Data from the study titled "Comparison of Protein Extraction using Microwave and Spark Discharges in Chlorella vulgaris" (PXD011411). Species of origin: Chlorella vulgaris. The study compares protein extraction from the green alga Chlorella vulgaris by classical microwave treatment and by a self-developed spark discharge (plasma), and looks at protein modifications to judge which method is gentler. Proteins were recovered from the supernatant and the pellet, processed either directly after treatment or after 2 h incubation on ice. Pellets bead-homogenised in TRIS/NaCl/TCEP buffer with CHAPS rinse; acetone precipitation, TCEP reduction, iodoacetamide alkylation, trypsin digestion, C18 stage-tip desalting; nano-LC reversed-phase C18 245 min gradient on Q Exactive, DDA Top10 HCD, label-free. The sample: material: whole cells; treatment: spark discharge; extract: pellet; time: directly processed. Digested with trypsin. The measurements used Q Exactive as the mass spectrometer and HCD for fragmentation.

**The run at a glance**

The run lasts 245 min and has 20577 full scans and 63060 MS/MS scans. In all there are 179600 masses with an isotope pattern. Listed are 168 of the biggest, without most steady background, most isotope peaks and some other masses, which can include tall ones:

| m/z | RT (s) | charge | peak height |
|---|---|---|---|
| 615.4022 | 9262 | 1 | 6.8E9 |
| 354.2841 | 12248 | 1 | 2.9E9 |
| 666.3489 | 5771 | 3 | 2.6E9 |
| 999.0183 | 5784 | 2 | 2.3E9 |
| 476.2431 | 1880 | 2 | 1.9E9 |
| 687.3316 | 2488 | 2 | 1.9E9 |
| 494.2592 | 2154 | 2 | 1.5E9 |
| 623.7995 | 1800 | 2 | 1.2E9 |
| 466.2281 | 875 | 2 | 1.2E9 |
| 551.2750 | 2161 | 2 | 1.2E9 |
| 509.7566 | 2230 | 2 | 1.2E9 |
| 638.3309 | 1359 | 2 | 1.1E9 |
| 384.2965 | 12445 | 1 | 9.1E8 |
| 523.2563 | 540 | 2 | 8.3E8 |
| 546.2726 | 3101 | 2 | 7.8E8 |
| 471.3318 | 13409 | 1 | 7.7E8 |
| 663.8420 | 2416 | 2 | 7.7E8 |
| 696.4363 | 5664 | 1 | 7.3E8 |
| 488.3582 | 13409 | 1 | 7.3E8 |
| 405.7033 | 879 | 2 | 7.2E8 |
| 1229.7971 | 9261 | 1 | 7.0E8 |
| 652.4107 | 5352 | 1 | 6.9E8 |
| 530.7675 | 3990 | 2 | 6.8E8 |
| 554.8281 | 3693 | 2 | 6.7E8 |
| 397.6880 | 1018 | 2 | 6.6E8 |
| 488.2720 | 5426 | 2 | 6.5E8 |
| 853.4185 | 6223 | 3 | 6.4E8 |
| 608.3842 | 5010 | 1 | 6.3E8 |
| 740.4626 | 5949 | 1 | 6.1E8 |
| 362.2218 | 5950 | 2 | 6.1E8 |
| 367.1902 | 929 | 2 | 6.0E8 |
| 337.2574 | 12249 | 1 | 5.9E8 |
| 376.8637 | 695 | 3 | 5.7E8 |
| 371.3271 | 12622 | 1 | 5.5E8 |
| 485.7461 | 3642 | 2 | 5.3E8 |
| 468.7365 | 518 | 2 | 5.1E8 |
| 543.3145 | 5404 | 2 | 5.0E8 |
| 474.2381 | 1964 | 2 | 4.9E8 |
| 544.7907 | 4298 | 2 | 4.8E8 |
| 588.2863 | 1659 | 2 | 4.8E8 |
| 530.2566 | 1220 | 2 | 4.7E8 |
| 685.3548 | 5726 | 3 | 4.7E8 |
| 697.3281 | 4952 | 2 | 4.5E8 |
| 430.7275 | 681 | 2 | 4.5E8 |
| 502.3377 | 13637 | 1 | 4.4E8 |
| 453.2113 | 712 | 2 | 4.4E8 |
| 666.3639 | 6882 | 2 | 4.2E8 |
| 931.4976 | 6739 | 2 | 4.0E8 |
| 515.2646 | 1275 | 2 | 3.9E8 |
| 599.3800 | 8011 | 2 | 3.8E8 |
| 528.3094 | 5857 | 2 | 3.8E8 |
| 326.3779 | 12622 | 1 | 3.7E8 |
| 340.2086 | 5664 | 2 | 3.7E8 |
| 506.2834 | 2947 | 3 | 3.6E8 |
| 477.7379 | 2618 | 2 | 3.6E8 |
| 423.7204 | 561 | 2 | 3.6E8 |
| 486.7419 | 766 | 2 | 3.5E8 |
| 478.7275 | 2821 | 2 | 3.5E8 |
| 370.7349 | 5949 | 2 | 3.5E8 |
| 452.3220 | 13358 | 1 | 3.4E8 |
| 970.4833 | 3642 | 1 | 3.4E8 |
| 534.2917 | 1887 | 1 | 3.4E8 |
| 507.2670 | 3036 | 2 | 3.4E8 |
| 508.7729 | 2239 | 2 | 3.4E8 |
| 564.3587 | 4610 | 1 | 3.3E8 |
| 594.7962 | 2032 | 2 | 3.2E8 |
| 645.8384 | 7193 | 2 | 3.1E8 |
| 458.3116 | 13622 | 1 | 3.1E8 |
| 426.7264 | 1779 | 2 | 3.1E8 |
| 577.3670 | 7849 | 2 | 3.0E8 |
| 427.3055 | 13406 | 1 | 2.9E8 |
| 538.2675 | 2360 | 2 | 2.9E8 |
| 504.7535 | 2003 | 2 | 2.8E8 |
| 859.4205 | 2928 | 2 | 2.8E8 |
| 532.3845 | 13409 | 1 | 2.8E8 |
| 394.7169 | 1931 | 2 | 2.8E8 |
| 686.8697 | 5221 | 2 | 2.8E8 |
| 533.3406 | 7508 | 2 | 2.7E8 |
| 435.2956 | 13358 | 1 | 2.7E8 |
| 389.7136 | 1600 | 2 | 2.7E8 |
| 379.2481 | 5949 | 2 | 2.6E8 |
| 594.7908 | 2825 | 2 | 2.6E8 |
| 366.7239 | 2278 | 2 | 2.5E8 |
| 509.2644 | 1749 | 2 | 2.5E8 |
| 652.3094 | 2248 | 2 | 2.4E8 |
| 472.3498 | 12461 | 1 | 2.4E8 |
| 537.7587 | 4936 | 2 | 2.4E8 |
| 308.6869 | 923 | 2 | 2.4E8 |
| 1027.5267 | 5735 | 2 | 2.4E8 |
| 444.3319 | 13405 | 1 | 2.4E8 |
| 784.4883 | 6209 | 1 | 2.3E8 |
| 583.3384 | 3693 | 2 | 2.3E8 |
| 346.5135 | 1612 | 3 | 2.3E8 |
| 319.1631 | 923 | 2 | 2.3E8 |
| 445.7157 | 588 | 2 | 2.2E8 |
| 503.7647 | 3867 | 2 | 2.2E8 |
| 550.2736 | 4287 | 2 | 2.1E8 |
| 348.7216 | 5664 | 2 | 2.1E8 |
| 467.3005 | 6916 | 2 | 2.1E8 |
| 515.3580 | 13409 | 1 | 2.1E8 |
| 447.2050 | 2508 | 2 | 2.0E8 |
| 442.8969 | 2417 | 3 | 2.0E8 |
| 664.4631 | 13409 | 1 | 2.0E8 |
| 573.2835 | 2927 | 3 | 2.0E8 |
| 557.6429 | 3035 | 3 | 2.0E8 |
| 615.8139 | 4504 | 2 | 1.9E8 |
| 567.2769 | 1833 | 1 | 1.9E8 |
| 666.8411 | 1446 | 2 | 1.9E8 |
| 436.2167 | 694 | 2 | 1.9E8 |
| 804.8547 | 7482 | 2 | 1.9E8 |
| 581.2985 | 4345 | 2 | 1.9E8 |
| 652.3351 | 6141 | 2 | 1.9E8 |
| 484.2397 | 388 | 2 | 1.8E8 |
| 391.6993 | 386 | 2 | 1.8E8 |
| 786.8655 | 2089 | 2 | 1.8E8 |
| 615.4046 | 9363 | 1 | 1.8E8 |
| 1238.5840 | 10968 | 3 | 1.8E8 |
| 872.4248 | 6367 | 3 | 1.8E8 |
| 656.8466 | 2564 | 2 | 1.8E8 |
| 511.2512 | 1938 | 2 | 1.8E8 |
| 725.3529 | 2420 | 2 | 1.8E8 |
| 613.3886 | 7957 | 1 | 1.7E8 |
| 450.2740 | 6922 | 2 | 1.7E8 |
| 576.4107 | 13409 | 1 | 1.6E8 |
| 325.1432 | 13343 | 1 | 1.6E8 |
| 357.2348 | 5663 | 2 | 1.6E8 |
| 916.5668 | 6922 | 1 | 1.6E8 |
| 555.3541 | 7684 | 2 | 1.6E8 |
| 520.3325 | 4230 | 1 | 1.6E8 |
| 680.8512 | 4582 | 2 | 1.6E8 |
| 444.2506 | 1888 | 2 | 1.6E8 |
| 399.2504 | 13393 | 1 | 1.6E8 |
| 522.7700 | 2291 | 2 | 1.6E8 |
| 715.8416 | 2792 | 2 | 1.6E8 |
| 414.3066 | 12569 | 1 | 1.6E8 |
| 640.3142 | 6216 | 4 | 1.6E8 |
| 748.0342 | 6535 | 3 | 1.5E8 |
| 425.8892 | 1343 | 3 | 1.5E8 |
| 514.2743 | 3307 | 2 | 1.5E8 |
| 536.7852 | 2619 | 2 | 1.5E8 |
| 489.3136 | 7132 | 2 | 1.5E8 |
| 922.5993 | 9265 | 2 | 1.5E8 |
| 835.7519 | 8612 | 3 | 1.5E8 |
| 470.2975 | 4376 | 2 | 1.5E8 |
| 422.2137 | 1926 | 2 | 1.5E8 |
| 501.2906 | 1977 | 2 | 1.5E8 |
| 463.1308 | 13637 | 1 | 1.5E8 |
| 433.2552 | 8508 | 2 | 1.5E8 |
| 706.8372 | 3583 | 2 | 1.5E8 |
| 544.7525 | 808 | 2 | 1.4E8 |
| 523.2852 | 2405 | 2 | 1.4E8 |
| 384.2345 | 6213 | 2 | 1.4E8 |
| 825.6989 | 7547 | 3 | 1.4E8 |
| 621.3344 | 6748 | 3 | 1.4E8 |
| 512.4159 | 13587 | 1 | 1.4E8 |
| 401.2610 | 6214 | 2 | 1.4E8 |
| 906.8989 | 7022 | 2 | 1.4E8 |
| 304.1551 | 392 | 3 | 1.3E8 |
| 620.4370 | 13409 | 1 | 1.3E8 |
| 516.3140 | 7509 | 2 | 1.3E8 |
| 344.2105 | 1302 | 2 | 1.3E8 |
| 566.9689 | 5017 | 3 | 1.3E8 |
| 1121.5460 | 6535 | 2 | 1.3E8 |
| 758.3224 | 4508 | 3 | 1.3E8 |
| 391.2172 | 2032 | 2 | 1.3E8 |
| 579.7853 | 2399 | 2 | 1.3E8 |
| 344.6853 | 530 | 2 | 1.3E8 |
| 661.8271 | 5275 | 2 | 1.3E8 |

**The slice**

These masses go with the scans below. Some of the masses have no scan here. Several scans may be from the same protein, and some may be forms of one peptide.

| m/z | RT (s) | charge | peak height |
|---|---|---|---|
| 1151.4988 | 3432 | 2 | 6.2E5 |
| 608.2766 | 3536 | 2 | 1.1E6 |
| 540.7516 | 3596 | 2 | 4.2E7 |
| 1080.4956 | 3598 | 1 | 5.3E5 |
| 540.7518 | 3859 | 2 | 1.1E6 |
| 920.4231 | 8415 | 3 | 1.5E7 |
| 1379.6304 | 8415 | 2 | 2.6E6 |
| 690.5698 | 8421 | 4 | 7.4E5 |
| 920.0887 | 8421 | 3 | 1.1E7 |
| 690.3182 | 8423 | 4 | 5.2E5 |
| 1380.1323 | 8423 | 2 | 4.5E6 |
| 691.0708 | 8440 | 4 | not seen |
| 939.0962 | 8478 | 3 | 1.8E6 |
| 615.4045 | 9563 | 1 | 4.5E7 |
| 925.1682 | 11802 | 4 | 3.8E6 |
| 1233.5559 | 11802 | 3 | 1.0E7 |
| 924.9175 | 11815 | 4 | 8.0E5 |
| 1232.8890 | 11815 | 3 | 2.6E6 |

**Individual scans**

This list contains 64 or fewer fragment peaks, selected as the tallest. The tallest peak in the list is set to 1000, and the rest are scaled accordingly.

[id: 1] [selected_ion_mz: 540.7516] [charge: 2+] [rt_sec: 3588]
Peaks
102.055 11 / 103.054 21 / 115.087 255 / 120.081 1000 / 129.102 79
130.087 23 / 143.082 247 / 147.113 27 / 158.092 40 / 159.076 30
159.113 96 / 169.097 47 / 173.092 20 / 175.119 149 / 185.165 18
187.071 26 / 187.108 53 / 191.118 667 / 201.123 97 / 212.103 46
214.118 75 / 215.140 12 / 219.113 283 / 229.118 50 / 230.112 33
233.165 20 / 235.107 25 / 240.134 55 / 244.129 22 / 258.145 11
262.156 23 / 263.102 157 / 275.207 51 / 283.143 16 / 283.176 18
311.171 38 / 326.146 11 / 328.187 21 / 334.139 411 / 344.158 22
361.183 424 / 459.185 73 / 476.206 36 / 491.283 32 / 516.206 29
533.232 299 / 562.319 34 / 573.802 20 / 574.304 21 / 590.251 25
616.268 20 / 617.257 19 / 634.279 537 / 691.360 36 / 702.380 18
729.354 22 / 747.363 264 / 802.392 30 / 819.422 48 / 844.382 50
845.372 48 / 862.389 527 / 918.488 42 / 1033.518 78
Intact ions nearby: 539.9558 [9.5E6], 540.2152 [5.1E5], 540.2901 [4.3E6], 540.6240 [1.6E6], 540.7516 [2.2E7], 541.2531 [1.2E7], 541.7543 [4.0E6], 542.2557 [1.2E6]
Candidate: AFDLTGDGER
Certainty: high
Next best: none
Protein: Uncharacterized protein (D9Q98_007898, A0A9D4YTZ3)
Assignments:
ion	m/z
imm(E)	102.055
imm(F)	120.081
y1-17	158.092
int. TG	159.076
y1	175.119
int. GE	187.071
a2	191.118
int. DL-28	201.123
int. LT	215.140
b2	219.113
int. DL	229.118
int. FD-28	235.107
int. FD	263.102
b3	334.139
y3-17	344.158
y3	361.183
y4-17	459.185
y4	476.206
y5-17	516.206
y5	533.232
y6-18	616.268
y6-17	617.257
y6	634.279
y7-18	729.354
y7	747.363
y8-18	844.382
y8	862.389
Another precursor seems to contribute: AAAASVLDVQEATDKK, 3+, precursor 539.62. Ions: b2 143.082, y1 147.113, b3 214.118, y2 275.207, y4 491.283, y5 562.319, y6 691.360, y7 819.422, y8 918.488, y9 1033.518

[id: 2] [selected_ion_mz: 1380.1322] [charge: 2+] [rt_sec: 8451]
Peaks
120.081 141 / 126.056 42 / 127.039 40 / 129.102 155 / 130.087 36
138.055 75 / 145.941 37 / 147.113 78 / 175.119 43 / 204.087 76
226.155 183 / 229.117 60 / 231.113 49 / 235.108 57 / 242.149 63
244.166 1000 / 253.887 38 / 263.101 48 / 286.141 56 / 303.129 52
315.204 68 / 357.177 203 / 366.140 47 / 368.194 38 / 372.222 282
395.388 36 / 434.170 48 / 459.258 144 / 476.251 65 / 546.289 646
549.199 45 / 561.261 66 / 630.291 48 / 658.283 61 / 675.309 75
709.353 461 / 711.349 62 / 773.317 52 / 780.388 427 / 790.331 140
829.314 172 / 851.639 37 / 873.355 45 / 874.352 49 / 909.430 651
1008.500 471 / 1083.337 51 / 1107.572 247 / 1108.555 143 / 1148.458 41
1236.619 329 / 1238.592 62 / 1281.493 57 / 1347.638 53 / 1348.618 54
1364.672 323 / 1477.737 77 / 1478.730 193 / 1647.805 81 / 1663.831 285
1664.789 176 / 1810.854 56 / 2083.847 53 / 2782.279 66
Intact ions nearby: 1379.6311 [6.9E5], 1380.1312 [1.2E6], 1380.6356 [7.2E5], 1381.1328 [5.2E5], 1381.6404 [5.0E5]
Candidate: AGLDFGNDTGM[+15.9949]GELQEVVEAYSSGAPK at M+1
Certainty: high
Next best: none
Protein: Uncharacterized protein (D9Q98_007898, A0A9D4YTZ3)
Assignments:
ion	m/z
imm(F)	120.081
y1-18	129.102
y1-17	130.087
y1	147.113
y2-18	226.155
int. LD	229.117
int. AY	235.108
b3	242.149
y2	244.166
int. DF	263.101
int. GLD	286.141
int. SSGA	303.129
y3	315.204
b4	357.177
y4	372.222
int. DFGN	434.170
y5	459.258
y6	546.289
b6	561.261
b7-17	658.283
b7	675.309
y7	709.353
b8-17	773.317
y8	780.388
b8	790.331
b9-17	874.352
y9	909.430
y10	1008.500
y11	1107.572
y12	1236.619
b13	1281.493
y13-17	1347.638
y13	1364.672
y14	1477.737
y14+i	1478.730
y16	1663.831
y17	1810.854

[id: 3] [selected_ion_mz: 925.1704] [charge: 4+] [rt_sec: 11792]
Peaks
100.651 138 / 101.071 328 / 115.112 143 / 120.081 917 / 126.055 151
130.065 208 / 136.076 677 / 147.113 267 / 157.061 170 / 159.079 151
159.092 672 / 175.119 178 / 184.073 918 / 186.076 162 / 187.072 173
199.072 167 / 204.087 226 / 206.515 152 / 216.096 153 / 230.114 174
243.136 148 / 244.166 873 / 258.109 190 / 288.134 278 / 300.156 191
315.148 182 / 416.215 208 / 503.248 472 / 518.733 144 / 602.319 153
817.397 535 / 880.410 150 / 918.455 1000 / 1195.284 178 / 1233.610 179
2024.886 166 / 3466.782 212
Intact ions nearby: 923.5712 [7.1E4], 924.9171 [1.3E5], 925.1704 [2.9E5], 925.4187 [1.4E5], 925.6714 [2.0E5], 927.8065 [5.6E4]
Candidate: TWNSVDDFQEGEEWQEALDALESVTSQVSGDPK at M+1
Certainty: fairly high
Next best: none
Protein: Uncharacterized protein (D9Q98_007898, A0A9D4YTZ3)
Assignments:
ion	m/z
imm(Q)	101.071
imm(F)	120.081
y1	147.113
imm(W)	159.092
int. EG	187.072
int. QE-28	230.114
int. LE	243.136
y2	244.166
int. QE	258.109
b2	288.134
int. ALD	300.156
int. WQ	315.148
y4	416.215
y5	503.248
y6	602.319
y8	817.397
y9	918.455
y12	1233.610

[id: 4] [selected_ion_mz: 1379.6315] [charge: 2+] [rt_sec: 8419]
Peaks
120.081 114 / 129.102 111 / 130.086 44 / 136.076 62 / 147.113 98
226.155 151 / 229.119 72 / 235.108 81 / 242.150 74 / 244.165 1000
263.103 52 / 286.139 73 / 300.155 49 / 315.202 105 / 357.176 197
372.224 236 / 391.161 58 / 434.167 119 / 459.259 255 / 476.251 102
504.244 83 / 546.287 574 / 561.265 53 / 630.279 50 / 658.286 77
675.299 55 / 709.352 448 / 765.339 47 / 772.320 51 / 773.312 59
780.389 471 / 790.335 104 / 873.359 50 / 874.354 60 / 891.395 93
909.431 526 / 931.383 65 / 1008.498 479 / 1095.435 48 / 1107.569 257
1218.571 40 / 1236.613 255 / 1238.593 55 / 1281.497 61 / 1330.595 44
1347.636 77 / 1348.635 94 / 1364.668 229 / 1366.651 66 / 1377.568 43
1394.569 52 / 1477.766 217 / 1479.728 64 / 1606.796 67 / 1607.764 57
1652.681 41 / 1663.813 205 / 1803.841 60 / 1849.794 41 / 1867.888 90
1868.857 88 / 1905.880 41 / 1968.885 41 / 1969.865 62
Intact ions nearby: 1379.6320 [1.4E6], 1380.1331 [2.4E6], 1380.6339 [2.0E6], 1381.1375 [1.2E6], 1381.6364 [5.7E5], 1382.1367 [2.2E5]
Candidate: AGLDFGNDTGM[+15.9949]GELQEVVEAYSSGAPK
Certainty: high
Next best: none
Protein: Uncharacterized protein (D9Q98_007898, A0A9D4YTZ3)
Assignments:
ion	m/z
imm(F)	120.081
y1-18	129.102
y1-17	130.086
imm(Y)	136.076
y1	147.113
y2-18	226.155
int. LD	229.119
int. AY	235.108
b3	242.150
y2	244.165
int. DF	263.103
int. GLD	286.139
int. GEL	300.155
y3	315.202
b4	357.176
y4	372.224
int. DFGN	434.167
y5	459.259
a5	476.251
b5	504.244
y6	546.287
b6	561.265
b7-17	658.286
y7	709.352
b8-18	772.320
b8-17	773.312
y8	780.389
b8	790.335
b9-17	874.354
y9	909.431
b10-17	931.383
y10	1008.498
b11	1095.435
y11	1107.569
y12	1236.613
b13	1281.497
b14-64	1330.595
y13-17	1347.636
y13-17+i	1348.635
y13	1364.668
b14-17	1377.568
y14	1477.766
y15	1606.796
y16	1663.813
y18	1867.888

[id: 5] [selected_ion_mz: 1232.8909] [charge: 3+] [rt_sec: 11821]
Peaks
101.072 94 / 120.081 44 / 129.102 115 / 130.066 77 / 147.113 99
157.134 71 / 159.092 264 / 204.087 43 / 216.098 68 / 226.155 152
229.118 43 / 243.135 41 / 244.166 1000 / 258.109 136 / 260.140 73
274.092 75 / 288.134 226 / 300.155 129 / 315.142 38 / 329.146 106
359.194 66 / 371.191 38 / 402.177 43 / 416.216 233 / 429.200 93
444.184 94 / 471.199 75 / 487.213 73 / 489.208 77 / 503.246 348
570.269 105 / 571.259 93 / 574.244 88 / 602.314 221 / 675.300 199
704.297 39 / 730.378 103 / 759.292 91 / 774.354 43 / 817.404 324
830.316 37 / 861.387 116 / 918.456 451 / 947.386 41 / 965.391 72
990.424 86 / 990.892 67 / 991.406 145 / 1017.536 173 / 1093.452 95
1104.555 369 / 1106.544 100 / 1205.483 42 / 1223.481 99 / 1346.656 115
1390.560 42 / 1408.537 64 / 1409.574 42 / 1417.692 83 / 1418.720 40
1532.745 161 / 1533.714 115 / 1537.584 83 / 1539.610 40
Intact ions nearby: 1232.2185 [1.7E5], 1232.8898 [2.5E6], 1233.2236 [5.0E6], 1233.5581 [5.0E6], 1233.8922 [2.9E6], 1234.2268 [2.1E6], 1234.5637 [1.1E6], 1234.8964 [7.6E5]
Candidate: TWNSVDDFQEGEEWQEALDALESVTSQVSGDPK
Certainty: high
Next best: none
Protein: Uncharacterized protein (D9Q98_007898, A0A9D4YTZ3)
Assignments:
ion	m/z
imm(Q)	101.072
imm(F)	120.081
y1-18	129.102
y1	147.113
imm(W)	159.092
int. SQ	216.098
y2-18	226.155
int. LD	229.118
int. LE	243.135
y2	244.166
int. QE	258.109
a2	260.140
b2	288.134
int. ALD	300.155
int. QEA	329.146
y3	359.194
int. ALDA	371.191
b3	402.177
y4	416.216
int. EALD	429.200
b4-18	471.199
b4	489.208
y5	503.246
b5-18	570.269
b5-17	571.259
y6	602.314
y7	730.378
y8	817.404
y9	918.456
b8-18	947.386
b8	965.391
y10	1017.536
b9	1093.452
y11	1104.555
b10-17	1205.483
y13	1346.656
b12-18	1390.560
y14	1417.692
y15	1532.745
b13	1537.584

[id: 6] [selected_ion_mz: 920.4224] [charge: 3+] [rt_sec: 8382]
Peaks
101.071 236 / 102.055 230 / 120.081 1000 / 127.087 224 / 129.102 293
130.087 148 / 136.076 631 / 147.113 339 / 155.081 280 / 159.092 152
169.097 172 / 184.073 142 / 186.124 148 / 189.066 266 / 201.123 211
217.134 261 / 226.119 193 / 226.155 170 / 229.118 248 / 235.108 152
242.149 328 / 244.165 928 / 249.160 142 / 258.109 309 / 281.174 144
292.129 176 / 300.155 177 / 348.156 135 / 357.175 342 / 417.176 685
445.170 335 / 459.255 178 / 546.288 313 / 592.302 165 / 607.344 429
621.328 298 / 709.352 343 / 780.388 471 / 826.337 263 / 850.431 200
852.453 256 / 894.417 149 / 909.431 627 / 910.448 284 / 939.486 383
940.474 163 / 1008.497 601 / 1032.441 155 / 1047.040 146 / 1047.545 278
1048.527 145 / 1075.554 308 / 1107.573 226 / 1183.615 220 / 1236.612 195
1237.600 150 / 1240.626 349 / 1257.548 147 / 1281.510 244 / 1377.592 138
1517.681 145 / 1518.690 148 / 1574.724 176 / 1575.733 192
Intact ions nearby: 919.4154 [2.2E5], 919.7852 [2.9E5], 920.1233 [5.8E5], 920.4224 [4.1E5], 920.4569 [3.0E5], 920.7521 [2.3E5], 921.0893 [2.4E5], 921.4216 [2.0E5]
Candidate: AGLDFGNDTGM[+15.9949]GELQEVVEAYSSGAPK at M+1
Certainty: high
Next best: none
Protein: Uncharacterized protein (D9Q98_007898, A0A9D4YTZ3)
Assignments:
ion	m/z
a2	101.071
imm(E)	102.055
imm(F)	120.081
y1-18	129.102
y1-17	130.087
imm(Y)	136.076
y1	147.113
int. AP	169.097
int. LD-28	201.123
int. GAP	226.119
y2-18	226.155
int. LD	229.118
int. AY	235.108
b3	242.149
y2	244.165
int. QE	258.109
int. GEL	300.155
b4	357.175
y5	459.255
y6	546.288
y7	709.352
y8	780.388
y9	909.431
y10	1008.497
y11	1107.573
y12	1236.612
b13	1281.510

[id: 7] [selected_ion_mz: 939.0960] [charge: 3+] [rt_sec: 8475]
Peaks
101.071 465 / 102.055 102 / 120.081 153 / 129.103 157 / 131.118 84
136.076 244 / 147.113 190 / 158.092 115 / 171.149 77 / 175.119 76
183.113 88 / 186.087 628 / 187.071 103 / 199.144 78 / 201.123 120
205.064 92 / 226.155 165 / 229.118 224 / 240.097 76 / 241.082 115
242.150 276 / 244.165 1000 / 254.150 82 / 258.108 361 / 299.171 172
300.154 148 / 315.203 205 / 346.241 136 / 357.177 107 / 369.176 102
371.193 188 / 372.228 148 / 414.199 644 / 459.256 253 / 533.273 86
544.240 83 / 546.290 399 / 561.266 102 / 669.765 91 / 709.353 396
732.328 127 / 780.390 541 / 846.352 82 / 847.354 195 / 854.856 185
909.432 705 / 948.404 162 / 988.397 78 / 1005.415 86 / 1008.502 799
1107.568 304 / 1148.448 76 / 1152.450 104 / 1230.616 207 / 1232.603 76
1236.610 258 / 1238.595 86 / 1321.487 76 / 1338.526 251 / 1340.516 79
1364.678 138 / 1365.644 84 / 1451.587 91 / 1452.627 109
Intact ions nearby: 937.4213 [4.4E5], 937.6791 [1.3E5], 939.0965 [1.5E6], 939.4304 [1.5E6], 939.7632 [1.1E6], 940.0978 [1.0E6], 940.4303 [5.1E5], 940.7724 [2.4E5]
Against scan 4, this peptide measures about 57.02 Da heavier. Recurring here: that scan's y6, y7, y8, y9, y10, y11, y12 and y13. Shifted by that mass: scan 4's b3 to 299.171, b4 to 414.199, b5 to 561.266, b8 to 847.354, b11 to 1152.450.
Candidate: [+57.0215]-AGLDFGNDTGM[+15.9949]GELQEVVEAYSSGAPK
Certainty: medium
Next best: none
Protein: Uncharacterized protein (D9Q98_007898, A0A9D4YTZ3), if the peptide is right
Assignments:
ion	m/z
a1	101.071
imm(E)	102.055
imm(F)	120.081
y1-18	129.103
imm(Y)	136.076
y1	147.113
a2	158.092
int. VV-28	171.149
b2	186.087
int. GE	187.071
int. VV	199.144
int. LD-28	201.123
int. GM[+15.9949]	205.064
y2-18	226.155
int. LD	229.118
int. QE-18	240.097
int. LQ	242.150
y2	244.165
int. QE	258.108
b3	299.171
int. GEL	300.154
y3	315.203
int. QEV	357.177
int. ELQ	371.193
y4	372.228
b4	414.199
y5	459.256
a5	533.273
y6	546.290
b5	561.266
y7	709.353
b7	732.328
y8	780.390
b8	847.354
y9	909.432
b9	948.404
b10-17	988.397
b10	1005.415
y10	1008.502
y11	1107.568
b11	1152.450
y12	1236.610
b13-17	1321.487
b13	1338.526
y13	1364.678

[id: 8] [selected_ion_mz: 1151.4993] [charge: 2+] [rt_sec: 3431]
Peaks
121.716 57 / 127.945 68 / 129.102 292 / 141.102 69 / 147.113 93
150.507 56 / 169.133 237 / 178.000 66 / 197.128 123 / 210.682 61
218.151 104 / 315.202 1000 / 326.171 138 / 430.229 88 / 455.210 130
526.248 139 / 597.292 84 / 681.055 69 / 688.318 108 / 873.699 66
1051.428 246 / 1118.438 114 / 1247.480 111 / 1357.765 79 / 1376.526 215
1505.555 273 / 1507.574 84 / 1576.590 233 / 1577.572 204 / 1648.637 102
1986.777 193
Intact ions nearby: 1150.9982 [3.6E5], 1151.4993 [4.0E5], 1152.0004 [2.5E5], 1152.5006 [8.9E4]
Candidate: KAPVEEAAEEEGEEDEEDPAK at M+1
Certainty: high
Next best: none
Protein: Uncharacterized protein (D9Q98_007898, A0A9D4YTZ3)
Assignments:
ion	m/z
y1-18	129.102
y1	147.113
int. PV-28	169.133
int. PV	197.128
y2	218.151
y3	315.202
int. PVE	326.171
y4	430.229
int. PVEE	455.210
int. PVEEA	526.248
y6	688.318
y19^2	1051.428
y10	1118.438
y11	1247.480
y12	1376.526
y13	1505.555
y14	1576.590
b18	1986.777

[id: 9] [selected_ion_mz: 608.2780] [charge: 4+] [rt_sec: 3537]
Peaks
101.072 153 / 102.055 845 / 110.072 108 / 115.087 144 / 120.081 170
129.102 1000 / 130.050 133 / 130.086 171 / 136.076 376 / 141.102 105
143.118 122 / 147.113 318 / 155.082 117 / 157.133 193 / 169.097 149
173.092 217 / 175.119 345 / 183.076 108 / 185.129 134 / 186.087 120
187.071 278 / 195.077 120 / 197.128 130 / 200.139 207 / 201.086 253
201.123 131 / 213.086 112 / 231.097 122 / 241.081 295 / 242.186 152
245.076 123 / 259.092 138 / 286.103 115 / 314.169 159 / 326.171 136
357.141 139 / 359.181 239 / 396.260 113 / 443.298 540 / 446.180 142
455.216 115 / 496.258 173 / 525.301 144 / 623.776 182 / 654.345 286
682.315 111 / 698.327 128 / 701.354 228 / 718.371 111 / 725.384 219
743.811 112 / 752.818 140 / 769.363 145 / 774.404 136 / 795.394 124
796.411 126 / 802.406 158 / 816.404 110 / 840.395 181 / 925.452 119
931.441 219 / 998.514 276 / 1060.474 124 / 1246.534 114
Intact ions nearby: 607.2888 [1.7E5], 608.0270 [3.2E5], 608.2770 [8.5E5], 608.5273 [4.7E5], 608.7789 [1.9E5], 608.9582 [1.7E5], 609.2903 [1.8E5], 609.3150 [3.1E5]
Candidate: KAPVEEAAEEEGEEDEEDPAKK at M+1
Certainty: high
Next best: none
Protein: Uncharacterized protein (D9Q98_007898, A0A9D4YTZ3)
Assignments:
ion	m/z
imm(E)	102.055
y1-18	129.102
y1-17	130.086
y1	147.113
b2	200.139
int. PVE	326.171
b4	396.260
y4	443.298
int. PVEE	455.216
b5	525.301
y11^2	623.776
b6	654.345
b7	725.384
y13-18^2	743.811
y13^2	752.818
b8	796.411
y7	816.404
b9	925.452
y8	931.441
y9	1060.474
y11	1246.534

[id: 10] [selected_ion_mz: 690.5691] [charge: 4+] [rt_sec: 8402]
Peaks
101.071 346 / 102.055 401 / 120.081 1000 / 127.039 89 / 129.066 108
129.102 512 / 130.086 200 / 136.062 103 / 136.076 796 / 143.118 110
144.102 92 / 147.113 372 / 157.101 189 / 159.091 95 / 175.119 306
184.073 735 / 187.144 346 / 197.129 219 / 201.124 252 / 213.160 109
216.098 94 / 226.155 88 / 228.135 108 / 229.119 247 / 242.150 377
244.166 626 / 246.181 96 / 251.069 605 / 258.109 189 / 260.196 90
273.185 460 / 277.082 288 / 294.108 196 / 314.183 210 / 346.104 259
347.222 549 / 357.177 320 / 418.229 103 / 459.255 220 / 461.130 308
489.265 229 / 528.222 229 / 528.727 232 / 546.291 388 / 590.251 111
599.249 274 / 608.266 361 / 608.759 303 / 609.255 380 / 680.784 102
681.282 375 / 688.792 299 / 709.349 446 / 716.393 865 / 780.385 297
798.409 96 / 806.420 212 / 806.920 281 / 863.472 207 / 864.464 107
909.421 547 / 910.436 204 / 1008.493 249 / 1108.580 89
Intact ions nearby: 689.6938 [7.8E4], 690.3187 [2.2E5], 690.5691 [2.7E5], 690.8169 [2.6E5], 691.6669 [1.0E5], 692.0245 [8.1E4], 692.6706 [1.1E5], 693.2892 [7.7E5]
Candidate: AGLDFGNDTGM[+15.9949]GELQEVVEAYSSGAPK at M+1
Certainty: fairly high
Next best: none
Protein: Uncharacterized protein (D9Q98_007898, A0A9D4YTZ3)
Assignments:
ion	m/z
a2	101.071
imm(E)	102.055
imm(F)	120.081
b2	129.066
y1-18	129.102
y1-17	130.086
imm(Y)	136.076
y1	147.113
int. SGA	216.098
y2-18	226.155
b3	242.150
y2	244.166
b4	357.177
y5	459.255
y6	546.291
y7	709.349
y8	780.385
y9	909.421
y10	1008.493

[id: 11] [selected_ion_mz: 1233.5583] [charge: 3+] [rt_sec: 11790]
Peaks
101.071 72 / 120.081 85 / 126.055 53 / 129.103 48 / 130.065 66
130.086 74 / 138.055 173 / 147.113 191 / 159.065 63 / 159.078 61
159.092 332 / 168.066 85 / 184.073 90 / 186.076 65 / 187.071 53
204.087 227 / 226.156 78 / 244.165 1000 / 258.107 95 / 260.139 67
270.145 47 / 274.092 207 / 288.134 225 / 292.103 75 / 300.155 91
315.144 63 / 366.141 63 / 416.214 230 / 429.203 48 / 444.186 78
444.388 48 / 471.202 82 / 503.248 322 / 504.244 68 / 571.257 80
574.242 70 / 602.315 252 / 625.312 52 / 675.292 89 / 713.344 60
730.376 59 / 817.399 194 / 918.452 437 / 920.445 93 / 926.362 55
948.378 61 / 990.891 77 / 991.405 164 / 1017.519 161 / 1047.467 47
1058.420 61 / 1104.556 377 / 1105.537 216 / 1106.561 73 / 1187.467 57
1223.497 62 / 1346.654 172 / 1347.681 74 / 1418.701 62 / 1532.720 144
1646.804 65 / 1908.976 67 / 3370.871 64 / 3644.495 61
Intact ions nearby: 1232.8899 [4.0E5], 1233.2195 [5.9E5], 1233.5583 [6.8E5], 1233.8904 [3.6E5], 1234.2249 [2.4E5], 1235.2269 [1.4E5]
Candidate: TWNSVDDFQEGEEWQEALDALESVTSQVSGDPK at M+2
Certainty: fairly high
Next best: none
Protein: Uncharacterized protein (D9Q98_007898, A0A9D4YTZ3)
Assignments:
ion	m/z
imm(Q)	101.071
imm(F)	120.081
y1-18	129.103
y1-17	130.086
y1	147.113
int. EG-28	159.078
imm(W)	159.092
int. EG	187.071
y2-18	226.156
y2	244.165
int. QE	258.107
a2	260.139
b2	288.134
int. ALD	300.155
int. WQ	315.144
y4	416.214
int. EWQ	444.186
b4-18	471.202
y5	503.248
b5-17	571.257
y6	602.315
y7-17	713.344
y7	730.376
y8	817.399
y9	918.452
b8-17	948.378
y10	1017.519
y11	1104.556

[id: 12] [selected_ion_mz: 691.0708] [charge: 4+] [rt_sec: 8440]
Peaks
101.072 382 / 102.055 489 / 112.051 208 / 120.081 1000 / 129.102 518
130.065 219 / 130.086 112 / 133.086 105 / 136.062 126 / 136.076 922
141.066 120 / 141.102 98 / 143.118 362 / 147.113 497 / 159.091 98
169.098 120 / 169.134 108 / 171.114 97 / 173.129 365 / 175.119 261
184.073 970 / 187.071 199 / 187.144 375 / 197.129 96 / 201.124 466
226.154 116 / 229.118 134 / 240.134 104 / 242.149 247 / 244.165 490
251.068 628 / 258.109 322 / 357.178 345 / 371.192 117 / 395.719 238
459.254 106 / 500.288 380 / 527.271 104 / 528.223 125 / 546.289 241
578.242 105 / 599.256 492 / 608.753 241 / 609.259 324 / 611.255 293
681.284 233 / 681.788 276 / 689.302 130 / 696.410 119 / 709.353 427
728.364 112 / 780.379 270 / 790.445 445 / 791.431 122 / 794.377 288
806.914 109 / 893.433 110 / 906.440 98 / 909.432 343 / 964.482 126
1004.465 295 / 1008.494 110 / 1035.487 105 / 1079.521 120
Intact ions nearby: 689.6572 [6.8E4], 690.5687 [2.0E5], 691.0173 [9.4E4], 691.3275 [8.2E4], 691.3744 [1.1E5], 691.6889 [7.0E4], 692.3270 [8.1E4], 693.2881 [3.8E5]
Candidate: AGLDFGNDTGM[+15.9949]GELQEVVEAYSSGAPK at M+3
Certainty: fairly high
Next best: none
Protein: Uncharacterized protein (D9Q98_007898, A0A9D4YTZ3)
Assignments:
ion	m/z
a2	101.072
imm(E)	102.055
imm(F)	120.081
y1-18	129.102
y1-17	130.086
imm(Y)	136.076
y1	147.113
y2-18	226.154
b3	242.149
y2	244.165
b4	357.178
int. ELQ	371.192
y5	459.254
y6	546.289
y7	709.353
y8	780.379
y9	909.432
y10	1008.494

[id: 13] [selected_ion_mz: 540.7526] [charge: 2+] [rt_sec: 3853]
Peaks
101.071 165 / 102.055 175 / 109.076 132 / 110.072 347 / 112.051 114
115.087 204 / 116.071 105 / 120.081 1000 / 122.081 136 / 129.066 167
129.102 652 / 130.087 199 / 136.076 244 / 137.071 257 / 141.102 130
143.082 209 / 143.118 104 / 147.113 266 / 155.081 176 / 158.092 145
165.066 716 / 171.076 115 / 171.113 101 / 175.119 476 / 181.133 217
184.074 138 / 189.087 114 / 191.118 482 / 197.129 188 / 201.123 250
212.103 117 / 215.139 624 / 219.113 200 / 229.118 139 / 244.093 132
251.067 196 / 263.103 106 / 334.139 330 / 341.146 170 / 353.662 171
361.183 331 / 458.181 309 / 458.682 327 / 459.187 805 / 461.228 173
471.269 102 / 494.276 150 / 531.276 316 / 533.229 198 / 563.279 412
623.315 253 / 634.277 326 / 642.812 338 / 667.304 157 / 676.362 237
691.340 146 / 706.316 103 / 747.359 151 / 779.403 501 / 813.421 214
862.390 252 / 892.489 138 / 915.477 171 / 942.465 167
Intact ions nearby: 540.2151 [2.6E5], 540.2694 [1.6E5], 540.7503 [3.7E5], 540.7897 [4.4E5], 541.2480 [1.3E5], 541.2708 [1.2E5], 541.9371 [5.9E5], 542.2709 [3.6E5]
The same precursor as scan 1, but 4 min later. Shared peaks include scan 1's b2, b3, y1, y3, y5, y6, y7 and y8.
Candidate: AFDLTGDGER
Certainty: high
Next best: none
Protein: Uncharacterized protein (D9Q98_007898, A0A9D4YTZ3)
Assignments:
ion	m/z
imm(E)	102.055
imm(F)	120.081
y1-17	158.092
y1	175.119
a2	191.118
b2	219.113
b3	334.139
y3	361.183
y4-17	459.187
y5	533.229
y6	634.277
y7	747.359
y8	862.390

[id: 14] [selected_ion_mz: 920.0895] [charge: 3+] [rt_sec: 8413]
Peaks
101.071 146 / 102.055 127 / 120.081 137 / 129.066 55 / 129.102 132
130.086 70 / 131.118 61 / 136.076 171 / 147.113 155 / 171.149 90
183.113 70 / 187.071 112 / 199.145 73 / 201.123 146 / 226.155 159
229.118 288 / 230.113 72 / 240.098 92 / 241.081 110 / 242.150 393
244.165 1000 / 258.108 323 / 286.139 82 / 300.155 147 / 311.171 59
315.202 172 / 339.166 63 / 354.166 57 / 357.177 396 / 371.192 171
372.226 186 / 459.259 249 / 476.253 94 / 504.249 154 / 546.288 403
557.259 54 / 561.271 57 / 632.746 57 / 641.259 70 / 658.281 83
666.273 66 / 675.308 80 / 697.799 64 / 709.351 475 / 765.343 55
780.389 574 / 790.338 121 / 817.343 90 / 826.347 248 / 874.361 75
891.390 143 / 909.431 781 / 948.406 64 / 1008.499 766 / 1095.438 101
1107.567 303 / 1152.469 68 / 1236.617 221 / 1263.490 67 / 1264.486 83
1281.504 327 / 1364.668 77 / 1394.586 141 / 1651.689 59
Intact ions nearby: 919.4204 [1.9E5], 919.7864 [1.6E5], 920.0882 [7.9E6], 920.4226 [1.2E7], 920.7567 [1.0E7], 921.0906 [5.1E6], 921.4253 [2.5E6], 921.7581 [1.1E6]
The same neutral mass as scan 4, in a different charge state and at about the same time. The peaks in common include that scan's y6, y7, y8, y9, y10, y11, y12 and y13.
Candidate: AGLDFGNDTGM[+15.9949]GELQEVVEAYSSGAPK
Certainty: high
Next best: none
Protein: Uncharacterized protein (D9Q98_007898, A0A9D4YTZ3)
Assignments:
ion	m/z
a2	101.071
imm(E)	102.055
imm(F)	120.081
b2	129.066
y1-18	129.102
y1-17	130.086
imm(Y)	136.076
y1	147.113
int. VV-28	171.149
int. GE	187.071
int. VV	199.145
int. LD-28	201.123
y2-18	226.155
int. LD	229.118
int. QE-28	230.113
int. QE-18	240.098
b3	242.150
y2	244.165
int. QE	258.108
int. GLD	286.139
int. GEL	300.155
y3	315.202
b4-18	339.166
b4	357.177
int. ELQ	371.192
y4	372.226
y5	459.259
a5	476.253
b5	504.249
y6	546.288
b6	561.271
b7-17	658.281
b7	675.308
y7	709.351
y8	780.389
b8	790.338
b9-17	874.361
b9	891.390
y9	909.431
b10	948.406
y10	1008.499
b11	1095.438
y11	1107.567
b12	1152.469
y12	1236.617
b13-18	1263.490
b13-17	1264.486
b13	1281.504
y13	1364.668
b14	1394.586
b16	1651.689

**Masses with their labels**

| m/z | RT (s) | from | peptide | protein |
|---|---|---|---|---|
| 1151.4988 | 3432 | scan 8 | KAPVEEAAEEEGEEDEEDPAK at M+1 | Uncharacterized protein (A0A9D4YTZ3) |
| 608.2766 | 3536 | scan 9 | KAPVEEAAEEEGEEDEEDPAKK at M+1 | Uncharacterized protein (A0A9D4YTZ3) |
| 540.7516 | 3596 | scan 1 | AFDLTGDGER | Uncharacterized protein (A0A9D4YTZ3) |
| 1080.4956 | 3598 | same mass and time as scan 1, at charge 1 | AFDLTGDGER | Uncharacterized protein (A0A9D4YTZ3) |
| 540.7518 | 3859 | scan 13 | AFDLTGDGER | Uncharacterized protein (A0A9D4YTZ3) |
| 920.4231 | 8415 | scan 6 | AGLDFGNDTGM[+15.9949]GELQEVVEAYSSGAPK at M+1 | Uncharacterized protein (A0A9D4YTZ3) |
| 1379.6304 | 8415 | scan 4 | AGLDFGNDTGM[+15.9949]GELQEVVEAYSSGAPK | Uncharacterized protein (A0A9D4YTZ3) |
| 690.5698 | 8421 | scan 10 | AGLDFGNDTGM[+15.9949]GELQEVVEAYSSGAPK at M+1 | Uncharacterized protein (A0A9D4YTZ3) |
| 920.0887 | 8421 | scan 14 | AGLDFGNDTGM[+15.9949]GELQEVVEAYSSGAPK | Uncharacterized protein (A0A9D4YTZ3) |
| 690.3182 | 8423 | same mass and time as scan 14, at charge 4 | AGLDFGNDTGM[+15.9949]GELQEVVEAYSSGAPK | Uncharacterized protein (A0A9D4YTZ3) |
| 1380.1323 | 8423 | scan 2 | AGLDFGNDTGM[+15.9949]GELQEVVEAYSSGAPK at M+1 | Uncharacterized protein (A0A9D4YTZ3) |
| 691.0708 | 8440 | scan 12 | AGLDFGNDTGM[+15.9949]GELQEVVEAYSSGAPK at M+3 | Uncharacterized protein (A0A9D4YTZ3) |
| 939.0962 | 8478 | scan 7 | [+57.0215]-AGLDFGNDTGM[+15.9949]GELQEVVEAYSSGAPK (uncertain) | Uncharacterized protein (A0A9D4YTZ3), if the peptide is right |
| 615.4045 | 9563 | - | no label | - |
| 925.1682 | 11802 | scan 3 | TWNSVDDFQEGEEWQEALDALESVTSQVSGDPK at M+1 | Uncharacterized protein (A0A9D4YTZ3) |
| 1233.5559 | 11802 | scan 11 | TWNSVDDFQEGEEWQEALDALESVTSQVSGDPK at M+2 | Uncharacterized protein (A0A9D4YTZ3) |
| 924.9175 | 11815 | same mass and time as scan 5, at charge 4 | TWNSVDDFQEGEEWQEALDALESVTSQVSGDPK | Uncharacterized protein (A0A9D4YTZ3) |
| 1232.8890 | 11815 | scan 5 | TWNSVDDFQEGEEWQEALDALESVTSQVSGDPK | Uncharacterized protein (A0A9D4YTZ3) |

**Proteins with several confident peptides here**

- Scans 1, 2, 3, 4, 5, 6, 8, 9, 10, 11, 12, 13 and 14: 5 peptides of Uncharacterized protein (D9Q98_007898, A0A9D4YTZ3). These scans cover residues 11-53, 111-137 and 142-163 of its 170 residues. Scan 7 may belong here too.